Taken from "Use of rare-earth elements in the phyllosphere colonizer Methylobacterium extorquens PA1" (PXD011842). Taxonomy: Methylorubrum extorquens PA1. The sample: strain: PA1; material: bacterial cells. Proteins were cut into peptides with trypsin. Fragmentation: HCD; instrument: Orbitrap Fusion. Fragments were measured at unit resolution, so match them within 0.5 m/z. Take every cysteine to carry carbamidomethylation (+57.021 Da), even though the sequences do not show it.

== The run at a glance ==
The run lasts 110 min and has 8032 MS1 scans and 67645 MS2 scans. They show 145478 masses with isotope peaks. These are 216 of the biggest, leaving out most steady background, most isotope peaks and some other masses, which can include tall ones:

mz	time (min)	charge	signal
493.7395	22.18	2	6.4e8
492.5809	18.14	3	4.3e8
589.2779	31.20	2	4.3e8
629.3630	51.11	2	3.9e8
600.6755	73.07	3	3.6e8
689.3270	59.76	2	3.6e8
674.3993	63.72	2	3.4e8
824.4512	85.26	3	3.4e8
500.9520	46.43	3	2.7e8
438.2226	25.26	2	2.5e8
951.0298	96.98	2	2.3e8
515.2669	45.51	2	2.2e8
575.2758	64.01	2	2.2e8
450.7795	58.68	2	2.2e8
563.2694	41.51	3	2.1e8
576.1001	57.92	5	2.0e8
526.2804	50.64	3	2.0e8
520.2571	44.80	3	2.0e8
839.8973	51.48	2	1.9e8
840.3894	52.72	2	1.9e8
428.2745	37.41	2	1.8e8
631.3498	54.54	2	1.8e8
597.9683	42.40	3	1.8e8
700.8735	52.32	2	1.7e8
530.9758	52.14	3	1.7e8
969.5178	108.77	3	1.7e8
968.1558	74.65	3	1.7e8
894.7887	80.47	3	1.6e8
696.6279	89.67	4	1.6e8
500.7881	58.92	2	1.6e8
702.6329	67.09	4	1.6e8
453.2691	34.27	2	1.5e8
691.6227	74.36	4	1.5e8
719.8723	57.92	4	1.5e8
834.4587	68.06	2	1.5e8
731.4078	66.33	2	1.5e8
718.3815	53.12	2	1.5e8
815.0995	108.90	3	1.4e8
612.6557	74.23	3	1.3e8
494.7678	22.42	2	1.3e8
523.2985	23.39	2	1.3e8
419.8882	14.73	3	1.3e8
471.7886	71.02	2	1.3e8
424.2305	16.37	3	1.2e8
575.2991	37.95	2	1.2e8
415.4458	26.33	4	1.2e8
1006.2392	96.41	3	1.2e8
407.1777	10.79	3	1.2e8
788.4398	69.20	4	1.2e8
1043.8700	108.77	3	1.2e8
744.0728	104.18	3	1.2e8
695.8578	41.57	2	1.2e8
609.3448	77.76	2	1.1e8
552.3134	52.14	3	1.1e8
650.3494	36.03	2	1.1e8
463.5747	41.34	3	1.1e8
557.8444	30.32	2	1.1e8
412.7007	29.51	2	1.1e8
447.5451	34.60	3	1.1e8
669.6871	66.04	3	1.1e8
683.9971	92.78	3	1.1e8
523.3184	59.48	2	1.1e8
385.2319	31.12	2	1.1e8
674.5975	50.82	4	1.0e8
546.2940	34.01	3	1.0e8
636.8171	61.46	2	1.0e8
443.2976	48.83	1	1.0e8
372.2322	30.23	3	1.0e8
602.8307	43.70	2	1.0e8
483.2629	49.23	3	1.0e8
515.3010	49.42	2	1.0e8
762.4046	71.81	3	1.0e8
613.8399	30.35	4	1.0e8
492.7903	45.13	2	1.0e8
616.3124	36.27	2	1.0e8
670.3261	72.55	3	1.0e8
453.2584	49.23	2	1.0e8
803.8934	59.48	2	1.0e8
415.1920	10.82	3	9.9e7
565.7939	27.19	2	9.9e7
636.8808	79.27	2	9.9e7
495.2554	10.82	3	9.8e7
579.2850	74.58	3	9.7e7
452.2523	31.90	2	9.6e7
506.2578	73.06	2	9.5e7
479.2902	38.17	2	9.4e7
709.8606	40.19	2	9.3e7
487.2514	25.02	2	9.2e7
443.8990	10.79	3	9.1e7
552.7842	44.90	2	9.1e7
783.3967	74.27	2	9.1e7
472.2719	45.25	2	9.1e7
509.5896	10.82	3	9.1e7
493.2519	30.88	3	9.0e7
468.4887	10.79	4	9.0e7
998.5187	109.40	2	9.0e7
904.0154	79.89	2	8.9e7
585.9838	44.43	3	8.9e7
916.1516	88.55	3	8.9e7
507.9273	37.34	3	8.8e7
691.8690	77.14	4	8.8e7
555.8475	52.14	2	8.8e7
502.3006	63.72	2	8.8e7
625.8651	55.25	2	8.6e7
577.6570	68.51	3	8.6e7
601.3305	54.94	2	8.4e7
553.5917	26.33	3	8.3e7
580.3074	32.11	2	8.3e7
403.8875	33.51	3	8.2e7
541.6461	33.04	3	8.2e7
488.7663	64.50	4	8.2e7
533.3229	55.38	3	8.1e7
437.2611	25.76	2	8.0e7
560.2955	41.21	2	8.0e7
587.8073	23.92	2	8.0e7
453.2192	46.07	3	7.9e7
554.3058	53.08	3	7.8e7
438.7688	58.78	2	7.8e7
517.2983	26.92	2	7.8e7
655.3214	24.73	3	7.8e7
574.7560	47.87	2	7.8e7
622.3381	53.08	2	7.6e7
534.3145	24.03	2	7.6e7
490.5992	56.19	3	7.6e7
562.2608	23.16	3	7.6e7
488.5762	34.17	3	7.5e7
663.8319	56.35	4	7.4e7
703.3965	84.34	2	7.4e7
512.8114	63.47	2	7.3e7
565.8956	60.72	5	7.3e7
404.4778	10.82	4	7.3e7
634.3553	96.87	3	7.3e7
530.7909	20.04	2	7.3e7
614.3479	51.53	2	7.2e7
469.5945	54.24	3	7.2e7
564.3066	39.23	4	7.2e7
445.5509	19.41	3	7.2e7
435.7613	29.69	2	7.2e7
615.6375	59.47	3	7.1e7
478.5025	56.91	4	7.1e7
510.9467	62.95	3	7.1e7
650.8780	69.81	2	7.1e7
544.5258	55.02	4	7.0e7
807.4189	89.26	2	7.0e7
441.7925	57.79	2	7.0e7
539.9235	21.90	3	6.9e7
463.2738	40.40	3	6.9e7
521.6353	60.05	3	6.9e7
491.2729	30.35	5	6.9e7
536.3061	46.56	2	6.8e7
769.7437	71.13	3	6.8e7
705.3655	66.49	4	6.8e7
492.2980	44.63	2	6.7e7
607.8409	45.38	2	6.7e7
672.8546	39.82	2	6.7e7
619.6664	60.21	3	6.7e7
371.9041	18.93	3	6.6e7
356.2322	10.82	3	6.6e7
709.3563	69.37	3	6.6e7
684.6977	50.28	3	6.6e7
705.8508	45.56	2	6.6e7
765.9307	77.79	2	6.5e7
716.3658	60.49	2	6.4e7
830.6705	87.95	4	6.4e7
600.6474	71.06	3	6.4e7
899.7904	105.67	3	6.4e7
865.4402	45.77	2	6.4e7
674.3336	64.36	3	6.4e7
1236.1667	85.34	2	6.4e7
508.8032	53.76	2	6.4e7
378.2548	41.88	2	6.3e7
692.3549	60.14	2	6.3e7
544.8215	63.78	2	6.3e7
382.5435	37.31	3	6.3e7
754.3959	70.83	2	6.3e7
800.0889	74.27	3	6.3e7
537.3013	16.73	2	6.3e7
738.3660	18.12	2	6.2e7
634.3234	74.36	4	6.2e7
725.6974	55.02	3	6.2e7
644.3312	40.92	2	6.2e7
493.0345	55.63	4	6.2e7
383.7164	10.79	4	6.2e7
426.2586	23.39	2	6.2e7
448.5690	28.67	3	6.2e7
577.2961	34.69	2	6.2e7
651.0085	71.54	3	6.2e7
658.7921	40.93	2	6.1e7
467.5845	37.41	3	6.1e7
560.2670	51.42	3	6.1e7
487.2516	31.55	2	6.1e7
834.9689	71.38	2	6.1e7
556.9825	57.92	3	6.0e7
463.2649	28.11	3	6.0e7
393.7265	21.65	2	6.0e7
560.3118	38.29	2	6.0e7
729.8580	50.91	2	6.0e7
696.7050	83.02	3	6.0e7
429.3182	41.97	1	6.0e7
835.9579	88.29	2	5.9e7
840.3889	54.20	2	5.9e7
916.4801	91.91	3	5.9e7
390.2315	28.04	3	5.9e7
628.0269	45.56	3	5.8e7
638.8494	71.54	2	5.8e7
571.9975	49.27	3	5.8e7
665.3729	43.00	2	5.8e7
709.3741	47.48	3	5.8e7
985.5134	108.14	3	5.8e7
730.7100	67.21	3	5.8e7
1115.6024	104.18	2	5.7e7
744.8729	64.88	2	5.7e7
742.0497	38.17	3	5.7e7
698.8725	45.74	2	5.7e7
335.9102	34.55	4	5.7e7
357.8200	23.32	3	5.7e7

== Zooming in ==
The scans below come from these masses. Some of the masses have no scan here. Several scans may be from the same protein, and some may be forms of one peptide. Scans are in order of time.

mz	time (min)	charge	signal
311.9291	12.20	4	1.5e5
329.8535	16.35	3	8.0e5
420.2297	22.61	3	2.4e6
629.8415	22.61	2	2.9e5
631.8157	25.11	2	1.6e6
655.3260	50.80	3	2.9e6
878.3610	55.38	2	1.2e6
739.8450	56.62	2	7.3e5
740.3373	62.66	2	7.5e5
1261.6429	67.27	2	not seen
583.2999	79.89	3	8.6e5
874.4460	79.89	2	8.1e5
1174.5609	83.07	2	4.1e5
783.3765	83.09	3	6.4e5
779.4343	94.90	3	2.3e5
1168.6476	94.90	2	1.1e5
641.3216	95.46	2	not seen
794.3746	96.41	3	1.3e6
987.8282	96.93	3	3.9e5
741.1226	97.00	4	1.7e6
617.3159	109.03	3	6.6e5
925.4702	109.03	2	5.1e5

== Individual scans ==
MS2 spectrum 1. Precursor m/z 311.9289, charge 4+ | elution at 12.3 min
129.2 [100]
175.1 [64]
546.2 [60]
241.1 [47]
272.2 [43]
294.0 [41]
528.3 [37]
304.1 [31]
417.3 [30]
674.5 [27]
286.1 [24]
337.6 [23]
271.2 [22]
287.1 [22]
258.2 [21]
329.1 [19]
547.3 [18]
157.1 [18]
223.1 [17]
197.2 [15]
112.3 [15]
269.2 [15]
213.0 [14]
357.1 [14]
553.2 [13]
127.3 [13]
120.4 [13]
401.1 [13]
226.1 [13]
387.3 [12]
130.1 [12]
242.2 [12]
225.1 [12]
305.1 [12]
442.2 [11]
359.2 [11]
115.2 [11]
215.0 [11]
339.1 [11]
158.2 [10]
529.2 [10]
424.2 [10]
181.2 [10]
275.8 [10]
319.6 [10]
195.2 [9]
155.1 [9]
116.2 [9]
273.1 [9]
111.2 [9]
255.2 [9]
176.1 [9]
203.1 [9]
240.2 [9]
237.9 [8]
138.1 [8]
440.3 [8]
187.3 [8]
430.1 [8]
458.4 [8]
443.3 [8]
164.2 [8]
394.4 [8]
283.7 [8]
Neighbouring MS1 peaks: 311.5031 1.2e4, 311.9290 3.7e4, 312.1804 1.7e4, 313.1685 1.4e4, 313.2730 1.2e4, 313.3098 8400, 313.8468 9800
Peaks accounted for: 175.1 (y(1) +R); 304.1 (y(2) +E); 417.3 (y(3) +I); 546.2 (y(4) +E); 337.6 (y(5)^2 +K); 394.4 (y(6)^2 +I); 258.2 (b(2) +TR); 387.3 (b(3) +E); 157.1 (y(1)-H2O); 528.3 (y(4)-H2O); 240.2 (b(2)-H2O); 359.2 (a(3)); 529.2 (y(4)-H2O 13C); 547.3 (y(4) 13C)
Assignment: TREAIKEIER, 99%
Protein: Lytic murein transglycosylase (BK022_13085, A0A1S1P5H7, Methylorubrum extorquens)

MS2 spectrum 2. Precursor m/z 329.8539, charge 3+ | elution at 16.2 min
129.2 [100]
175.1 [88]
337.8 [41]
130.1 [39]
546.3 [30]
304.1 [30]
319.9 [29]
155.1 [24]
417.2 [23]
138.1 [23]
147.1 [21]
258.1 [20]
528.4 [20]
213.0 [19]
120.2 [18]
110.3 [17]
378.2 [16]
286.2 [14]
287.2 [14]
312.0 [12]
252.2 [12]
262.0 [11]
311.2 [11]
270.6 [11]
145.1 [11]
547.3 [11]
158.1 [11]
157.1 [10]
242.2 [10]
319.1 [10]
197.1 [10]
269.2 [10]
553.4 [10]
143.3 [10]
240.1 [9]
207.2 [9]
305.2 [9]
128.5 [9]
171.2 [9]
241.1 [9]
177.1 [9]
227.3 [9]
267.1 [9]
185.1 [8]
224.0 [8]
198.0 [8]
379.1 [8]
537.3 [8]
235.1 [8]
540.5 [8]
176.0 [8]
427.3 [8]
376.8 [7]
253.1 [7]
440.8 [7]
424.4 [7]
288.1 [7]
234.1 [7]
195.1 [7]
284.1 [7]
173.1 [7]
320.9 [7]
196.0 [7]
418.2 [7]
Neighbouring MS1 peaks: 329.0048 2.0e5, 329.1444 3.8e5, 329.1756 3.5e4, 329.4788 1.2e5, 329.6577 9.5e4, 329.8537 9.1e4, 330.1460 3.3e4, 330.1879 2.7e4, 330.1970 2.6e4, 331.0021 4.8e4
Compared with scan 1, the neutral mass is about 257.15 Da lighter. The peaks in common include scan 1's y(1), y(2), y(3), y(4) and y(5)^2.
Peaks accounted for: 175.1 (y(1) +R); 304.1 (y(2) +E); 417.2 (y(3) +I); 546.3 (y(4) +E); 337.8 (y(5)^2 +K); 173.1 (a(2)); 418.2 (y(3) 13C); 547.3 (y(4) 13C)
Assignment: EAIKEIER, 95%
Protein: Lytic murein transglycosylase (BK022_13085, A0A1S1P5H7, Methylorubrum extorquens)

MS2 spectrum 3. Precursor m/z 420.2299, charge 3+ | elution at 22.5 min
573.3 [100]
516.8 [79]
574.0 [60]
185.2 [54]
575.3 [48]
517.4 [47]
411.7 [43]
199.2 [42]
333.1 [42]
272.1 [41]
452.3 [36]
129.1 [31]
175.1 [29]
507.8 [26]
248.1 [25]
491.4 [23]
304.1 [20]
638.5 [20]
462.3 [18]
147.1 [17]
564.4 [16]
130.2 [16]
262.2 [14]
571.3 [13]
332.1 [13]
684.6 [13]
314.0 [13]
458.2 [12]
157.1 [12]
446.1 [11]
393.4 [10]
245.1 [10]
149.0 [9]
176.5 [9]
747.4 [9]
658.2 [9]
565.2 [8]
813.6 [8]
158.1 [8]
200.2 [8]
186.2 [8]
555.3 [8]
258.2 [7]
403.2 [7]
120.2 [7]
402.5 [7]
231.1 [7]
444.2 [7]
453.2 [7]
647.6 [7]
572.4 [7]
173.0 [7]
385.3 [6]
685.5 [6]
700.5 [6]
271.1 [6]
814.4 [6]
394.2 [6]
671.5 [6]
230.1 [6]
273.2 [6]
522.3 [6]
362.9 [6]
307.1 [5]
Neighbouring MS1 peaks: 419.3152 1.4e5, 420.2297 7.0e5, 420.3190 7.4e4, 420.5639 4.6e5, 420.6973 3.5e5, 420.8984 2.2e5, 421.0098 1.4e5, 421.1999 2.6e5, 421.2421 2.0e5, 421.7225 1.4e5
Peaks accounted for: 175.1 (y(1) +R); 262.2 (y(2) +S); 333.1 (y(3) +A); 462.3 (y(4) +E); 575.3 (y(5) +I); 747.4 (y(7) +GD); 452.3 (y(8)^2 +R); 516.8 (y(9)^2 +E); 573.3 (y(10)^2 +I); 157.1 (y(1)-H2O); 245.1 (y(2)-NH3); 444.2 (y(4)-H2O); 507.8 (y(9)-H2O^2); 564.4 (y(10)-H2O^2); 199.2 (a(2))
Assignment: IIERGDIEASR, 99%
Protein: Lytic murein transglycosylase (BK022_13085, A0A1S1P5H7, Methylorubrum extorquens)

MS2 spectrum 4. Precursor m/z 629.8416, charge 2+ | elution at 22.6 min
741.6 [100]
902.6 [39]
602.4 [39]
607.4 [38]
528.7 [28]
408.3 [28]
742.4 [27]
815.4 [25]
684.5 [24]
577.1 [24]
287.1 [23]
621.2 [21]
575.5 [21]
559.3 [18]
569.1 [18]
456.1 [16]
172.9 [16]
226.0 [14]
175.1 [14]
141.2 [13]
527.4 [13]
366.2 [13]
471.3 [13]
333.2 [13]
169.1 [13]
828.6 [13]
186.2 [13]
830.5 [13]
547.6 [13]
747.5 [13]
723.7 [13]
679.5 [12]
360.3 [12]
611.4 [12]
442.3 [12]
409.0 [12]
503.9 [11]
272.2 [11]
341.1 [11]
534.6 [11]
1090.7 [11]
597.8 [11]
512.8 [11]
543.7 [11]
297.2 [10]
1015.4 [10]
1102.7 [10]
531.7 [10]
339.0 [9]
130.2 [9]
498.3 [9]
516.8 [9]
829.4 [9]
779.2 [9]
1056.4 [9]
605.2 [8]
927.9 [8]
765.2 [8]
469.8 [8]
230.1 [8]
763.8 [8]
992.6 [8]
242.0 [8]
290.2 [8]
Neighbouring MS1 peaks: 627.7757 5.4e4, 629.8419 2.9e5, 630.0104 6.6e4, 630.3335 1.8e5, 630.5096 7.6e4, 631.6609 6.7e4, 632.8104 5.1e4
Same neutral mass as scan 3, at another charge and at about the same time. Recurring here: that scan's y(1), y(3), y(5), y(7) and y(9)^2.
Peaks accounted for: 175.1 (y(1) +R); 333.2 (y(3) +AS); 575.5 (y(5) +IE); 747.5 (y(7) +GD); 516.8 (y(9)^2 +ER); 684.5 (b(6)); 1015.4 (y(9)-NH3)
Assignment: IIERGDIEASR, 90%
Protein: Lytic murein transglycosylase (BK022_13085, A0A1S1P5H7, Methylorubrum extorquens)

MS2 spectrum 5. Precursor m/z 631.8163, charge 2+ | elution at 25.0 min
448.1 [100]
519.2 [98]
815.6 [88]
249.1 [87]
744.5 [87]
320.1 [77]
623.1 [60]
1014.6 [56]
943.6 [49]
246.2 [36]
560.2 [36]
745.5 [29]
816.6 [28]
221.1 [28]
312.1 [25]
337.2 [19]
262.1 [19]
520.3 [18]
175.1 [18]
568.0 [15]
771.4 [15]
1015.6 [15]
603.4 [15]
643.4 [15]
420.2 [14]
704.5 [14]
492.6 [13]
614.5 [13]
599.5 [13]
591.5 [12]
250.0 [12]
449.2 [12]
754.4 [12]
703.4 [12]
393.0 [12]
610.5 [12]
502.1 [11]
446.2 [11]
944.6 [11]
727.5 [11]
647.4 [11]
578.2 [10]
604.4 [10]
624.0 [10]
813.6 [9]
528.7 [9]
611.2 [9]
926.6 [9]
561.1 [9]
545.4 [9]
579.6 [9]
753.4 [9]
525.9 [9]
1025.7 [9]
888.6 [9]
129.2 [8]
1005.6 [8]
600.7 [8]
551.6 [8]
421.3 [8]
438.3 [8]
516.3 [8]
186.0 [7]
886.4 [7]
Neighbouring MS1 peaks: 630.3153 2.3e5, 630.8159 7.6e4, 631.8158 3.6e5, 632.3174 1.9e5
Peaks accounted for: 175.1 (y(1) +R); 246.2 (y(2) +A); 446.2 (y(4) +AE); 560.2 (y(5) +N); 744.5 (y(7) +LA); 815.6 (y(8) +A); 943.6 (y(9) +Q); 1014.6 (y(10) +A); 249.1 (b(2) +[Gln->pyro-Glu]-QH); 320.1 (b(3) +A); 448.1 (b(4) +Q); 519.2 (b(5) +A); 703.4 (b(7) +LA); 888.6 (b(9) +NA); 502.1 (b(5)-NH3); 221.1 (a(2)); 420.2 (a(4)); 623.1 (p-H2O^2); 449.2 (b(4) 13C); 520.3 (b(5) 13C); 561.1 (y(5) 13C); 745.5 (y(7) 13C); 816.6 (y(8) 13C); 944.6 (y(9) 13C); 1015.6 (y(10) 13C)
Assignment: [Gln->pyro-Glu]-QHAQALANAEAR, 99%
Protein: Lytic murein transglycosylase (BK022_13085, A0A1S1P5H7, Methylorubrum extorquens)

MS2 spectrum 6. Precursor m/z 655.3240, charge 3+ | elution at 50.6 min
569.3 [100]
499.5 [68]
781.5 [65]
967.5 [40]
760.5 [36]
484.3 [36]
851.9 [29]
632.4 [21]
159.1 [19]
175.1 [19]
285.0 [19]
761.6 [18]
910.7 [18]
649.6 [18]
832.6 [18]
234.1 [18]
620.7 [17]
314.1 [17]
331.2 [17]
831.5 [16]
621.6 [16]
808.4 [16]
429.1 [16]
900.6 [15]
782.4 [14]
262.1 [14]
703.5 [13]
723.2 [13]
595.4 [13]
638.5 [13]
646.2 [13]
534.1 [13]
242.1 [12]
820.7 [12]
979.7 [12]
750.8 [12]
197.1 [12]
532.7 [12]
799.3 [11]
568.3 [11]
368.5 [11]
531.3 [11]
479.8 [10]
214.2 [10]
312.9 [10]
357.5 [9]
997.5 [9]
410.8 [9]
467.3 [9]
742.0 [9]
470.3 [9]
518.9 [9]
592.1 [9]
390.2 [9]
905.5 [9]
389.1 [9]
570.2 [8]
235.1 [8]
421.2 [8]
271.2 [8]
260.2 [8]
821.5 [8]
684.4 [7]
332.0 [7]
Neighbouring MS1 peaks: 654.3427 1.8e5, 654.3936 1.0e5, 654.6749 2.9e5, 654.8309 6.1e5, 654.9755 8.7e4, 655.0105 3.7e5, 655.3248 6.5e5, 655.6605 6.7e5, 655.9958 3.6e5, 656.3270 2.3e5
Peaks accounted for: 175.1 (y(1) +R); 262.1 (y(2) +S); 569.3 (y(5) +PPL); 684.4 (y(6) +D); 900.6 (y(8) +TD); 997.5 (y(9) +P); 499.5 (y(9)^2); 214.2 (b(2) +GR); 467.3 (b(5) +PGV); 234.1 (b(5)^2); 595.4 (b(6) +Q); 781.5 (b(8) +AD); 967.5 (b(9) +W); 484.3 (b(9)^2); 532.7 (b(10)^2 +P); 851.9 (b(16)^2); 197.1 (b(2)-NH3); 799.3 (y(7) or y(14)^2); 159.1 (W immonium); 570.2 (y(5) 13C); 782.4 (b(8) 13C)
Assignment: GRPGVQADWPTDDPPLSR, 99%
Protein: Lytic murein transglycosylase (BK022_13085, A0A1S1P5H7, Methylorubrum extorquens)

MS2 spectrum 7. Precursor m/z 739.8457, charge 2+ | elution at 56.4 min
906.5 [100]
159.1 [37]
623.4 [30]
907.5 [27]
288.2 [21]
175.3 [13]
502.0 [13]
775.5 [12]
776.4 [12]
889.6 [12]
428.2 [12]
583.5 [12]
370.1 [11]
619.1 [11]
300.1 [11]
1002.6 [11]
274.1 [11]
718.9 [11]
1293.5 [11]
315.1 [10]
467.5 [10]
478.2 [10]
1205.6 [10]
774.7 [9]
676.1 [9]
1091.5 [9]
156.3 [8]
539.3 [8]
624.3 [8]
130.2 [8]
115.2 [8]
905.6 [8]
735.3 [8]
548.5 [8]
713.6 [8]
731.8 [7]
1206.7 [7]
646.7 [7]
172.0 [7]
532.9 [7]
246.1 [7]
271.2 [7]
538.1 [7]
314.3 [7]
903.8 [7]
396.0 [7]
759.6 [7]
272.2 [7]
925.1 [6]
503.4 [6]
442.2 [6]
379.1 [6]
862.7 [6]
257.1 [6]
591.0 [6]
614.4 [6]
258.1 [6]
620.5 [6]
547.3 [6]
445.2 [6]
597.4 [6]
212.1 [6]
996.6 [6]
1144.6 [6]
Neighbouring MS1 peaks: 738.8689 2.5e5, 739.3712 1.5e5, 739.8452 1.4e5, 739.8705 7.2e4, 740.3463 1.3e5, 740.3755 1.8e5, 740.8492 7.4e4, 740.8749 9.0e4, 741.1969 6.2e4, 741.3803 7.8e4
Peaks accounted for: 175.3 (y(1) +R); 623.4 (y(5)); 906.5 (y(7) +PW); 1091.5 (y(9) +GQ); 274.1 (b(2) +WS); 445.2 (b(4) +NG); 370.1 (b(3)-H2O); 428.2 (b(4)-NH3); 246.1 (a(2)); 1205.6 (y(10) or b(10)); 624.3 (y(5) 13C); 907.5 (y(7) 13C)
Assignment: WSNGQPWGYEVR, 99%
Protein: Lytic murein transglycosylase (BK022_13085, A0A1S1P5H7, Methylorubrum extorquens)

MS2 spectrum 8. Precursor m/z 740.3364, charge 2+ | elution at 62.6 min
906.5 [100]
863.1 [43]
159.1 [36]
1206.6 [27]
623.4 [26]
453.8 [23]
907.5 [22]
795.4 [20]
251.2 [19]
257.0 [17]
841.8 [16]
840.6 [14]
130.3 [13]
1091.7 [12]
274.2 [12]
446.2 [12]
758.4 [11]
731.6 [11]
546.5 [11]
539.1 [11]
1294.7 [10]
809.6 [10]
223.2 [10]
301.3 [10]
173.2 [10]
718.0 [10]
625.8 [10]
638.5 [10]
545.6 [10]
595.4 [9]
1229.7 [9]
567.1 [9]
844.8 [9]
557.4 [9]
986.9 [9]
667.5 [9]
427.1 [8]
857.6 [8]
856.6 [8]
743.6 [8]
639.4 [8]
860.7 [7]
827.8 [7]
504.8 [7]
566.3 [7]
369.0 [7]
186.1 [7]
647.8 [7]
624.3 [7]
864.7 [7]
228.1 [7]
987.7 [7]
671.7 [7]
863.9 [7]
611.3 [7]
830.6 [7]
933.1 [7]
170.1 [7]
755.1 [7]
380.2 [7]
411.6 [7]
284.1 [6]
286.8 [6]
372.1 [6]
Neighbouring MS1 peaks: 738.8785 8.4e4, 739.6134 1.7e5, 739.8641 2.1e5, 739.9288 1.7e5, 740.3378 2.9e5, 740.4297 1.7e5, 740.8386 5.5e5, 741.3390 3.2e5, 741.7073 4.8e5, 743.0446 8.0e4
Compared with scan 7, this peptide measures about 0.98 Da heavier. The peaks in common include that scan's y(5), y(7) and y(9).
Peaks accounted for: 566.3 (y(4)); 623.4 (y(5) +G); 906.5 (y(7) +PW); 453.8 (y(7)^2); 1091.7 (y(9) +GQ); 546.5 (y(9)^2); 446.2 (b(4)); 372.1 (b(3)-NH3); 557.4 (b(5)-NH3); 274.2 (b(2) or y(2)); 1206.6 (y(10) or b(10)); 731.6 (p-H2O^2); 624.3 (y(5) 13C); 907.5 (y(7) 13C)
Assignment: WSN[Deamidated]GQPWGYEVR, 99%
Protein: Lytic murein transglycosylase (BK022_13085, A0A1S1P5H7, Methylorubrum extorquens)

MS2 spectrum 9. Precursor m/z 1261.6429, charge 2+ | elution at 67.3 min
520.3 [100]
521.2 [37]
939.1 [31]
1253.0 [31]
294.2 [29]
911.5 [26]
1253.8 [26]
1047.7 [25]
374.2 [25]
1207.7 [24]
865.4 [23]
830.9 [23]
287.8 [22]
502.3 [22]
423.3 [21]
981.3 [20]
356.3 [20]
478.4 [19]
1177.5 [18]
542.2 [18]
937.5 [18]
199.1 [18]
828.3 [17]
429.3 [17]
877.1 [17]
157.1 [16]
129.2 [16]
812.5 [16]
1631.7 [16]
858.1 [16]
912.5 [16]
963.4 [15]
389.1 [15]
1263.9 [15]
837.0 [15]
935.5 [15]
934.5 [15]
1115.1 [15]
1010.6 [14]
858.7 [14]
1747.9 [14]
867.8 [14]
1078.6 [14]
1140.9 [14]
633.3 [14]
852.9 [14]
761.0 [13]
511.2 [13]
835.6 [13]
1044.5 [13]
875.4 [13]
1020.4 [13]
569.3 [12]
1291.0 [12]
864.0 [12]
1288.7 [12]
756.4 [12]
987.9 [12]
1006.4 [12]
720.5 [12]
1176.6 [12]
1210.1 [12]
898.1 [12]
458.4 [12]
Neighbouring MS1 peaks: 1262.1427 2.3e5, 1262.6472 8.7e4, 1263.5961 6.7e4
Peaks accounted for: 294.2 (y(2) +FK); 423.3 (y(3) +E); 520.3 (y(4) +P); 934.5 (y(8)); 1047.7 (y(9) +L); 1176.6 (y(10) +E); 1631.7 (y(14)); 429.3 (b(5)); 542.2 (b(6) +I); 1006.4 (b(10)); 1115.1 (b(21)^2); 129.2 (y(1)-H2O); 502.3 (y(4)-H2O); 1253.0 (p-H2O^2); 521.2 (y(4) 13C)
Assignment: AATANIAYDDKVIELSQAQPEFK, 99%
Protein: Lytic murein transglycosylase (BK022_13085, A0A1S1P5H7, Methylorubrum extorquens)

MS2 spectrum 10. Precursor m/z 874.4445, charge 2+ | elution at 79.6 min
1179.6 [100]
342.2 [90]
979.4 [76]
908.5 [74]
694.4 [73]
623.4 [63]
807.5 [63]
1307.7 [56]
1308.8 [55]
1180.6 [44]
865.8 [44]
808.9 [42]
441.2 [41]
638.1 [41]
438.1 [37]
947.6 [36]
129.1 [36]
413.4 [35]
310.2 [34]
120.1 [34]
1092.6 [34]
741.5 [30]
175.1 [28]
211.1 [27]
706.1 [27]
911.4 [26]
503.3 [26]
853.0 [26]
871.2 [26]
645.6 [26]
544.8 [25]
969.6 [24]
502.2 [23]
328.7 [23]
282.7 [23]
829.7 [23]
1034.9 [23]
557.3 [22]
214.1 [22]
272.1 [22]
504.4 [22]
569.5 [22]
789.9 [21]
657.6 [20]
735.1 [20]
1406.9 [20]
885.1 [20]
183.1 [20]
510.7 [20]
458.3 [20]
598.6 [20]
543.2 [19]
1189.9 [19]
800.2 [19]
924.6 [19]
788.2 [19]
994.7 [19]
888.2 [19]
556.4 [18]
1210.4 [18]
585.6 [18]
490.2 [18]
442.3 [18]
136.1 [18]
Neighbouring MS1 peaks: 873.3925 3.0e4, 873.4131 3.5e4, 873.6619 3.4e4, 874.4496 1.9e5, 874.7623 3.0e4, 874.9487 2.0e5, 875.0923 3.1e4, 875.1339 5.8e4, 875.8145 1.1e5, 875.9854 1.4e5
Peaks accounted for: 175.1 (y(1) +R); 623.4 (y(5)); 694.4 (y(6) +A); 807.5 (y(7) +L); 908.5 (y(8) +T); 979.4 (y(9) +A); 1092.6 (y(10) +L); 1179.6 (y(11) +S); 1307.7 (y(12) +Q); 1406.9 (y(13) +V); 808.9 (y(15)^2 +PL); 342.2 (b(3) +MPL); 441.2 (b(4) +V); 569.5 (b(5) +Q); 272.1 (y(2)-NH3); 645.6 (y(12)-H2O^2); 211.1 (b(2)-H2O); 924.6 (b(9)-NH3); 413.4 (a(4)); 741.5 (a(7)); 865.8 (p-H2O^2); 1180.6 (y(11) 13C); 1308.8 (y(12) 13C)
Assignment: MPLVQSLATLACSSNR, 99%
Protein: Lytic murein transglycosylase (BK022_13085, A0A1S1P5H7, Methylorubrum extorquens)

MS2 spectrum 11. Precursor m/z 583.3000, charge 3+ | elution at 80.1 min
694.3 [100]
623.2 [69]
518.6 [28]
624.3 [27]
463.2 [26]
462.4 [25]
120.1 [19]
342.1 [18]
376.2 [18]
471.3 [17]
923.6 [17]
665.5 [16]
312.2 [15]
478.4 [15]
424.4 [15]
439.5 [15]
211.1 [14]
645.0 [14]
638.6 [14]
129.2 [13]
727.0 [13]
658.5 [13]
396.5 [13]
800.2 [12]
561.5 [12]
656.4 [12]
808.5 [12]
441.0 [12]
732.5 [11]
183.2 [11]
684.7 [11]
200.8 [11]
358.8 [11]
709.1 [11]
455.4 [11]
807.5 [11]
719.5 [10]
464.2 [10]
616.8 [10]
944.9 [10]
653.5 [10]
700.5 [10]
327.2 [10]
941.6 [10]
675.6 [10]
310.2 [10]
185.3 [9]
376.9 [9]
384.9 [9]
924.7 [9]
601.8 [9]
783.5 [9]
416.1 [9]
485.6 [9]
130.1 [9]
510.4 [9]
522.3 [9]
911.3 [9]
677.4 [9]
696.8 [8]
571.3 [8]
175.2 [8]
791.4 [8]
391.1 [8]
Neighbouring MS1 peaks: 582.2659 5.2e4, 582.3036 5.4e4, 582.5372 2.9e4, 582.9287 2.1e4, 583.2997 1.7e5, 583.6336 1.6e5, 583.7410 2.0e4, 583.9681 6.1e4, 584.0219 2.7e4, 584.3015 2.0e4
The same neutral mass as scan 10, at another charge and at about the same time. The peaks in common include scan 10's b(3), y(1), y(5) and y(6).
Peaks accounted for: 175.2 (y(1) +R); 376.2 (y(3) +SN); 463.2 (y(4) +S); 623.2 (y(5) +C); 312.2 (y(5)^2); 694.3 (y(6) +A); 342.1 (b(3) +MPL); 656.4 (b(6) +VQS); 471.3 (b(9)^2 +LAT); 211.1 (b(2)-H2O); 462.4 (b(9)-H2O^2); 464.2 (y(4) 13C); 624.3 (y(5) 13C)
Assignment: MPLVQSLATLACSSNR, 99%
Protein: Lytic murein transglycosylase (BK022_13085, A0A1S1P5H7, Methylorubrum extorquens)

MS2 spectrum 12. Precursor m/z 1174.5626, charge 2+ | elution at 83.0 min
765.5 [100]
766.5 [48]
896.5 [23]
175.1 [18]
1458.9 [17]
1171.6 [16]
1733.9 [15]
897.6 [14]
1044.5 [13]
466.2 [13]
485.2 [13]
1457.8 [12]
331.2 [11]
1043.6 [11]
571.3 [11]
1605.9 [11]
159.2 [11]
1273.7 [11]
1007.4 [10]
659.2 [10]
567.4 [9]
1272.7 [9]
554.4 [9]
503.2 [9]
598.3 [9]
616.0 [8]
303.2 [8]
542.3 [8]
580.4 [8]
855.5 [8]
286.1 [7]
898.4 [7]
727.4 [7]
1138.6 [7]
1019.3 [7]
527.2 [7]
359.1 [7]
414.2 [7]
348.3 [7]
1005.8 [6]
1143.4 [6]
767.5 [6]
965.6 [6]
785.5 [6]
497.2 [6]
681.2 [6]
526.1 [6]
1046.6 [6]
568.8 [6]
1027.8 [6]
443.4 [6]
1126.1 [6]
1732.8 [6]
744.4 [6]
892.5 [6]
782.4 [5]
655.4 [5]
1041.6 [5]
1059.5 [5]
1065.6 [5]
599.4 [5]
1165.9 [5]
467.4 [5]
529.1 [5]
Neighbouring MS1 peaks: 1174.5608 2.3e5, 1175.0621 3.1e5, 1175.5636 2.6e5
Peaks accounted for: 175.1 (y(1) +R); 303.2 (y(2) +Q); 466.2 (y(3) +Y); 567.4 (y(4) +T); 765.5 (y(6) +PT); 896.5 (y(7) +M); 1043.6 (y(8) +F); 1171.6 (y(9) +Q); 1272.7 (y(10) +T); 1457.8 (y(12) +GQ); 1732.8 (y(15) +GAF); 359.1 (b(4)); 744.4 (b(8)); 598.3 (b(6)-H2O); 655.4 (b(7)-H2O); 727.4 (b(8)-NH3); 1059.5 (b(11)-NH3); 331.2 (a(4)); 159.2 (W immonium); 467.4 (y(3) 13C); 766.5 (y(6) 13C); 897.6 (y(7) 13C)
Assignment: LTGSWAGAFGQTQFMPTTYQR, 99%
Protein: Lytic murein transglycosylase (BK022_13085, A0A1S1P5H7, Methylorubrum extorquens)

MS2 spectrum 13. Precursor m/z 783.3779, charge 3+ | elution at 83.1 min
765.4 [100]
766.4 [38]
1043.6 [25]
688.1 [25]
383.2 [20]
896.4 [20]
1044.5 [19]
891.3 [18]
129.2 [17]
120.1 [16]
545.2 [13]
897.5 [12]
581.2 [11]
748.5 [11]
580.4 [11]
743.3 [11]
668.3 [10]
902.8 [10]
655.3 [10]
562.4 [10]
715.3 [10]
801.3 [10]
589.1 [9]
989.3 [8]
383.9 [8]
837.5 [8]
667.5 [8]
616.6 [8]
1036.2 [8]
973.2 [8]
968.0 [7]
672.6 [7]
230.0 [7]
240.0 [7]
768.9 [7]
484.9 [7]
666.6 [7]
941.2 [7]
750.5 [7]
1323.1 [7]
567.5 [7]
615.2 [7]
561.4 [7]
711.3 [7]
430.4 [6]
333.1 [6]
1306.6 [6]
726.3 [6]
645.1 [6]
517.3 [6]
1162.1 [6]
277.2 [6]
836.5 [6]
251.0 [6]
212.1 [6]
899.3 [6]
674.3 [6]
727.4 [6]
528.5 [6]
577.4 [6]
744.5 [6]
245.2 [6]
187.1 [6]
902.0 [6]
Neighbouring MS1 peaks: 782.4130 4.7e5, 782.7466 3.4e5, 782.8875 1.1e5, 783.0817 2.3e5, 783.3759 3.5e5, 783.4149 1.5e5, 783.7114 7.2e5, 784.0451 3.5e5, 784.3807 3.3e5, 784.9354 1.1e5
The same neutral mass as scan 12, at another charge and at about the same time. Recurring here: scan 12's y(6), y(7) and y(8).
Peaks accounted for: 668.3 (y(5)); 765.4 (y(6) +P); 383.2 (y(6)^2); 896.4 (y(7) +M); 1043.6 (y(8) +F); 902.8 (y(16)^2); 545.2 (b(5)); 589.1 (b(12)^2); 655.3 (b(7)-H2O); 726.3 (b(8)-H2O); 580.4 (b(12)-H2O^2); 187.1 (a(2)); 517.3 (a(5)); 891.3 (b(9) or b(17)^2); 120.1 (F immonium); 766.4 (y(6) 13C); 897.5 (y(7) 13C); 1044.5 (y(8) 13C)
Assignment: LTGSWAGAFGQTQFMPTTYQR, 90%
Protein: Lytic murein transglycosylase (BK022_13085, A0A1S1P5H7, Methylorubrum extorquens)

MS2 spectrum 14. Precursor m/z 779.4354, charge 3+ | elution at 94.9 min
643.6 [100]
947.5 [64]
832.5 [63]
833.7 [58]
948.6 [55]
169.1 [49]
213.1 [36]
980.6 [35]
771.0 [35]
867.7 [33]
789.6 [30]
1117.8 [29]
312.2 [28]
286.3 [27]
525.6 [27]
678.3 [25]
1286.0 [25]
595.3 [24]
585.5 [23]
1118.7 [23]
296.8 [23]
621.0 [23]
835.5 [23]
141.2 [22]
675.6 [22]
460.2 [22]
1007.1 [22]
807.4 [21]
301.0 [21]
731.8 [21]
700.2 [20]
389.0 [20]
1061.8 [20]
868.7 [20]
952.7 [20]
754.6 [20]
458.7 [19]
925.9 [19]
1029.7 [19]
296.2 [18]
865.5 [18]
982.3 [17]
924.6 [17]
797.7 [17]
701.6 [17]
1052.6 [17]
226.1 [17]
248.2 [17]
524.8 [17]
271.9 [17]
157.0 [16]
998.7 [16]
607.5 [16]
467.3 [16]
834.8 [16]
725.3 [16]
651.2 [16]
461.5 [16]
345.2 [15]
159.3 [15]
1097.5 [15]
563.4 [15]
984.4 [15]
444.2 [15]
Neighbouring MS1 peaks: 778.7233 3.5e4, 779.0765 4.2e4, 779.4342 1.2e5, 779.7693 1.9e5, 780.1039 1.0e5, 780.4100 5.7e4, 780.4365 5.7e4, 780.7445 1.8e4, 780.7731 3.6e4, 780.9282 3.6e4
Peaks accounted for: 248.2 (y(2) +TK); 607.5 (y(5) +FLV); 832.5 (y(8) +GPA); 947.5 (y(9) +N[Deamidated]); 1117.8 (y(11) +GI); 595.3 (y(12)^2 +A); 1286.0 (y(13) +P); 643.6 (y(13)^2); 286.3 (b(3) +ALT); 754.6 (b(9)); 867.7 (b(10) +I); 980.6 (b(11) +I); 865.5 (b(20)^2); 952.7 (a(11)); 868.7 (b(10) 13C); 1118.7 (y(11) 13C)
Assignment: ALTGEGPAGIIAPAGIN[Deamidated]GPAFLVTK, 95%
Protein: Lytic murein transglycosylase (BK022_13085, A0A1S1P5H7, Methylorubrum extorquens)

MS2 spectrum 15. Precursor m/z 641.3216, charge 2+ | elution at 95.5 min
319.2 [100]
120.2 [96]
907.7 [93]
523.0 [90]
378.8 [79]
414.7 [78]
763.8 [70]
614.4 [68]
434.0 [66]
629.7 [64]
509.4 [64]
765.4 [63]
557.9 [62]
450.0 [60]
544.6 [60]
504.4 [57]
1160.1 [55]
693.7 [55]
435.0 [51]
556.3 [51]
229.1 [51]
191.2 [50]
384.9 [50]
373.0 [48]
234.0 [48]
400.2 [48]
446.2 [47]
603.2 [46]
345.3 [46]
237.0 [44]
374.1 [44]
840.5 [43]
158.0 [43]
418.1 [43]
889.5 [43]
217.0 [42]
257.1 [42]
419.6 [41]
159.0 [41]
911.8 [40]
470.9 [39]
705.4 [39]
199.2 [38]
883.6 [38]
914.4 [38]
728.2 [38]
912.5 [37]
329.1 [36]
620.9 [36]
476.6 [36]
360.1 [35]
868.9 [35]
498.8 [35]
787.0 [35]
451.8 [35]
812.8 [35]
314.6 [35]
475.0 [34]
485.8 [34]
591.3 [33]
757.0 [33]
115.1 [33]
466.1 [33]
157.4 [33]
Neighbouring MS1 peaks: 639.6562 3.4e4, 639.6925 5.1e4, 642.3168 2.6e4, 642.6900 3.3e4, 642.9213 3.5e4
Peaks accounted for: nothing assigned
Assignment: not identified

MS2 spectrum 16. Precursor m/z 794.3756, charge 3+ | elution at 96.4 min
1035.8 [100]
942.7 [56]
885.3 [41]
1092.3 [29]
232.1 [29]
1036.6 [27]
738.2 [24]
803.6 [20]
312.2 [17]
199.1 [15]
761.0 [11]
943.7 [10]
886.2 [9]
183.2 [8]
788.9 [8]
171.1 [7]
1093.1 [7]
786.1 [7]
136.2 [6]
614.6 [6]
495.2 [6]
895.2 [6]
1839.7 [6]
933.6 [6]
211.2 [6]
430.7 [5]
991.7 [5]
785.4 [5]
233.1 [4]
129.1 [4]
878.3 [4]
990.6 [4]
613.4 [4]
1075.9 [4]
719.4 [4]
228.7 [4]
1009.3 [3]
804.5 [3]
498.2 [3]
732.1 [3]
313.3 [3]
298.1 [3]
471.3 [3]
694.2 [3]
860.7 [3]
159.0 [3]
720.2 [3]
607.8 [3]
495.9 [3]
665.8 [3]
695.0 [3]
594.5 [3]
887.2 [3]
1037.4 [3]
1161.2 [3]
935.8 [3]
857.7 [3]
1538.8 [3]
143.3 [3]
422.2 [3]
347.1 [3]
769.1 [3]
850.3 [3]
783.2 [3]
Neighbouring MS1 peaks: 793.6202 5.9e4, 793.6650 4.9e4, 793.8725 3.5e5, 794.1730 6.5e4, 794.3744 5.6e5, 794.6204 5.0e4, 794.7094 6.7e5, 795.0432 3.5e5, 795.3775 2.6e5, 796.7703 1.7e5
Peaks accounted for: 232.1 (y(2) +GR); 347.1 (y(3) +D); 430.7 (y(7)^2); 495.2 (y(8)^2 +E); 694.2 (y(12)^2); 738.2 (y(13)^2 +S); 803.6 (y(14)^2 +M); 885.3 (y(15)^2 +Y); 942.7 (y(16)^2 +D); 1035.8 (y(17)^2 +W); 1092.3 (y(18)^2 +I); 761.0 (y(19)^3 +P); 199.1 (b(2) +TP); 312.2 (b(3) +I); 498.2 (b(4) +W); 613.4 (b(5) +D); 933.6 (y(16)-H2O^2); 171.1 (a(2)); 136.2 (Y immonium); 159.0 (W immonium)
Assignment: TPIWDYMSALVDEERVEDGR, 99%
Protein: Lytic murein transglycosylase (BK022_13085, A0A1S1P5H7, Methylorubrum extorquens)

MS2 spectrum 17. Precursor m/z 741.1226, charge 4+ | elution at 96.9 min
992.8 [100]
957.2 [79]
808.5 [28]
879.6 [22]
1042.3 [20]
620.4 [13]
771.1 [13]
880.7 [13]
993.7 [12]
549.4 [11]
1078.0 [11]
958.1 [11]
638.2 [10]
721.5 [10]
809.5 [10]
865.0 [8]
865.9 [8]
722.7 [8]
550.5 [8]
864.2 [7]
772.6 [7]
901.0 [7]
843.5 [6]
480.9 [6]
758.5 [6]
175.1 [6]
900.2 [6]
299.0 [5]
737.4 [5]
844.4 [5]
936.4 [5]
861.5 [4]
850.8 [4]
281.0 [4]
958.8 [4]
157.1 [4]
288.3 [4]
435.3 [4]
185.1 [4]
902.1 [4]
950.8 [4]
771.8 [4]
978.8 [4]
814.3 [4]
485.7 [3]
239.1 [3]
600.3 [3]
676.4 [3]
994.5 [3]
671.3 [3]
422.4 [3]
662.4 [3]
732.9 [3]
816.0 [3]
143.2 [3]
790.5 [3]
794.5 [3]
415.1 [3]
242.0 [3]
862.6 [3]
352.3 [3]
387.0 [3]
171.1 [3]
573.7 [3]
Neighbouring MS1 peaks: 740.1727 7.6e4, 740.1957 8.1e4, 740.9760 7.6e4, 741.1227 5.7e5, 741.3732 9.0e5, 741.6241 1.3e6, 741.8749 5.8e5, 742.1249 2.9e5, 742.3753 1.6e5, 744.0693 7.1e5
Peaks accounted for: 175.1 (y(1) +R); 288.3 (y(2) +L); 435.3 (y(3) +F); 549.4 (y(4) +N); 620.4 (y(5) +A); 721.5 (y(6) +T); 808.5 (y(7) +S); 879.6 (y(8) +A); 771.1 (b(15)^2); 957.2 (b(19)^2); 992.8 (b(20)^2 +A); 1042.3 (b(21)^2 +V); 1078.0 (b(22)^2 +A); 790.5 (y(7)-H2O); 861.5 (y(8)-H2O); 809.5 (y(7) 13C); 880.7 (y(8) 13C)
Assignment: LAVDGDGDGRRDVVDSVADAVASTANFLR, 99%
Protein: Lytic murein transglycosylase (BK022_13085, A0A1S1P5H7, Methylorubrum extorquens)

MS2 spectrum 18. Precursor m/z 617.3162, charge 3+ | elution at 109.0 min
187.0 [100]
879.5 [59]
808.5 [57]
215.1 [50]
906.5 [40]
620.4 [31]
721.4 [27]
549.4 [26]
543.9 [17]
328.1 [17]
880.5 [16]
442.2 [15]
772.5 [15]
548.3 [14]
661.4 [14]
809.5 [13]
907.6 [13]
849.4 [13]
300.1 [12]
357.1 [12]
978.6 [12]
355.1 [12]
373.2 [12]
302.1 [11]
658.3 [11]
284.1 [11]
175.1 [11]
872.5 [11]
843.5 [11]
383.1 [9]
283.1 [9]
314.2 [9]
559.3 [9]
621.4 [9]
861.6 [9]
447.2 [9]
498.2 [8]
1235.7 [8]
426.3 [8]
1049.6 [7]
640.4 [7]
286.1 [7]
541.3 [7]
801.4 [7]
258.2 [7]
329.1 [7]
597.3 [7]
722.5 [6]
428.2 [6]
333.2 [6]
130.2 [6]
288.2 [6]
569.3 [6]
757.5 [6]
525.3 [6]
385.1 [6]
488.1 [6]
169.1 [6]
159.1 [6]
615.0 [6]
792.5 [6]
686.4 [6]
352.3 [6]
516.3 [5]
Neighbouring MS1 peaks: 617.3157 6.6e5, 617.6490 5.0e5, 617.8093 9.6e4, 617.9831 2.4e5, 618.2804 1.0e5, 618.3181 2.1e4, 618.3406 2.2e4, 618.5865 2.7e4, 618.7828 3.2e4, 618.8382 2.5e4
Relative to scan 17, this peptide measures about 1111.53 Da lighter. The peaks in common include scan 17's y(1), y(2), y(4), y(5), y(6), y(7) and y(8).
Peaks accounted for: 175.1 (y(1) +R); 288.2 (y(2) +L); 549.4 (y(4) +NF); 620.4 (y(5) +A); 721.4 (y(6) +T); 808.5 (y(7) +S); 879.5 (y(8) +A); 978.6 (y(9) +V); 1049.6 (y(10) +A); 525.3 (y(10)^2); 1235.7 (y(12) +AD); 215.1 (b(2) +DV); 314.2 (b(3) +V); 516.3 (b(5) +DS); 686.4 (b(7) +VA); 801.4 (b(8) +D); 872.5 (b(9) +A); 861.6 (y(8)-H2O); 498.2 (b(5)-H2O); 597.3 (b(6)-H2O); 187.0 (a(2)); 621.4 (y(5) 13C); 722.5 (y(6) 13C); 809.5 (y(7) 13C); 880.5 (y(8) 13C)
Assignment: DVVDSVADAVASTANFLR, 99%
Protein: Lytic murein transglycosylase (BK022_13085, A0A1S1P5H7, Methylorubrum extorquens)

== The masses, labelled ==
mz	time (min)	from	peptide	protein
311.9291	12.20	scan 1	TREAIKEIER	Lytic murein transglycosylase (A0A1S1P5H7)
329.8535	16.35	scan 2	EAIKEIER	Lytic murein transglycosylase (A0A1S1P5H7)
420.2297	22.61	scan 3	IIERGDIEASR	Lytic murein transglycosylase (A0A1S1P5H7)
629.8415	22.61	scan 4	IIERGDIEASR	Lytic murein transglycosylase (A0A1S1P5H7)
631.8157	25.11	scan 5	[Gln->pyro-Glu]-QHAQALANAEAR	Lytic murein transglycosylase (A0A1S1P5H7)
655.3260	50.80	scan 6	GRPGVQADWPTDDPPLSR	Lytic murein transglycosylase (A0A1S1P5H7)
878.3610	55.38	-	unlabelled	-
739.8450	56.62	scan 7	WSNGQPWGYEVR	Lytic murein transglycosylase (A0A1S1P5H7)
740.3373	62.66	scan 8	WSN[Deamidated]GQPWGYEVR	Lytic murein transglycosylase (A0A1S1P5H7)
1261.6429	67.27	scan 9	AATANIAYDDKVIELSQAQPEFK	Lytic murein transglycosylase (A0A1S1P5H7)
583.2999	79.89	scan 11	MPLVQSLATLACSSNR	Lytic murein transglycosylase (A0A1S1P5H7)
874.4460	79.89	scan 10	MPLVQSLATLACSSNR	Lytic murein transglycosylase (A0A1S1P5H7)
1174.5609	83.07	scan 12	LTGSWAGAFGQTQFMPTTYQR	Lytic murein transglycosylase (A0A1S1P5H7)
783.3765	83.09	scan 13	LTGSWAGAFGQTQFMPTTYQR	Lytic murein transglycosylase (A0A1S1P5H7)
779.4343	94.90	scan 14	ALTGEGPAGIIAPAGIN[Deamidated]GPAFLVTK	Lytic murein transglycosylase (A0A1S1P5H7)
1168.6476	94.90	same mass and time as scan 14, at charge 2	ALTGEGPAGIIAPAGIN[Deamidated]GPAFLVTK	Lytic murein transglycosylase (A0A1S1P5H7)
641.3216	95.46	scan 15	unlabelled	-
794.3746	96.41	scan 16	TPIWDYMSALVDEERVEDGR	Lytic murein transglycosylase (A0A1S1P5H7)
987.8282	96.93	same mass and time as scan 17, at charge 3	LAVDGDGDGRRDVVDSVADAVASTANFLR	Lytic murein transglycosylase (A0A1S1P5H7)
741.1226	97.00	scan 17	LAVDGDGDGRRDVVDSVADAVASTANFLR	Lytic murein transglycosylase (A0A1S1P5H7)
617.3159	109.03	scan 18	DVVDSVADAVASTANFLR	Lytic murein transglycosylase (A0A1S1P5H7)
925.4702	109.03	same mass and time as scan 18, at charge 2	DVVDSVADAVASTANFLR	Lytic murein transglycosylase (A0A1S1P5H7)

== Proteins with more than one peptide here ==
- Scans 1, 2, 3, 4, 5, 6, 7, 8, 9, 10, 11, 12, 13, 14, 16, 17 and 18: 13 peptides of Lytic murein transglycosylase (BK022_13085, A0A1S1P5H7, Methylorubrum extorquens). These scans cover residues 51-93, 98-109, 134-149, 164-224, 228-239, 272-296, 323-340 and 368-377 of its 398 residues.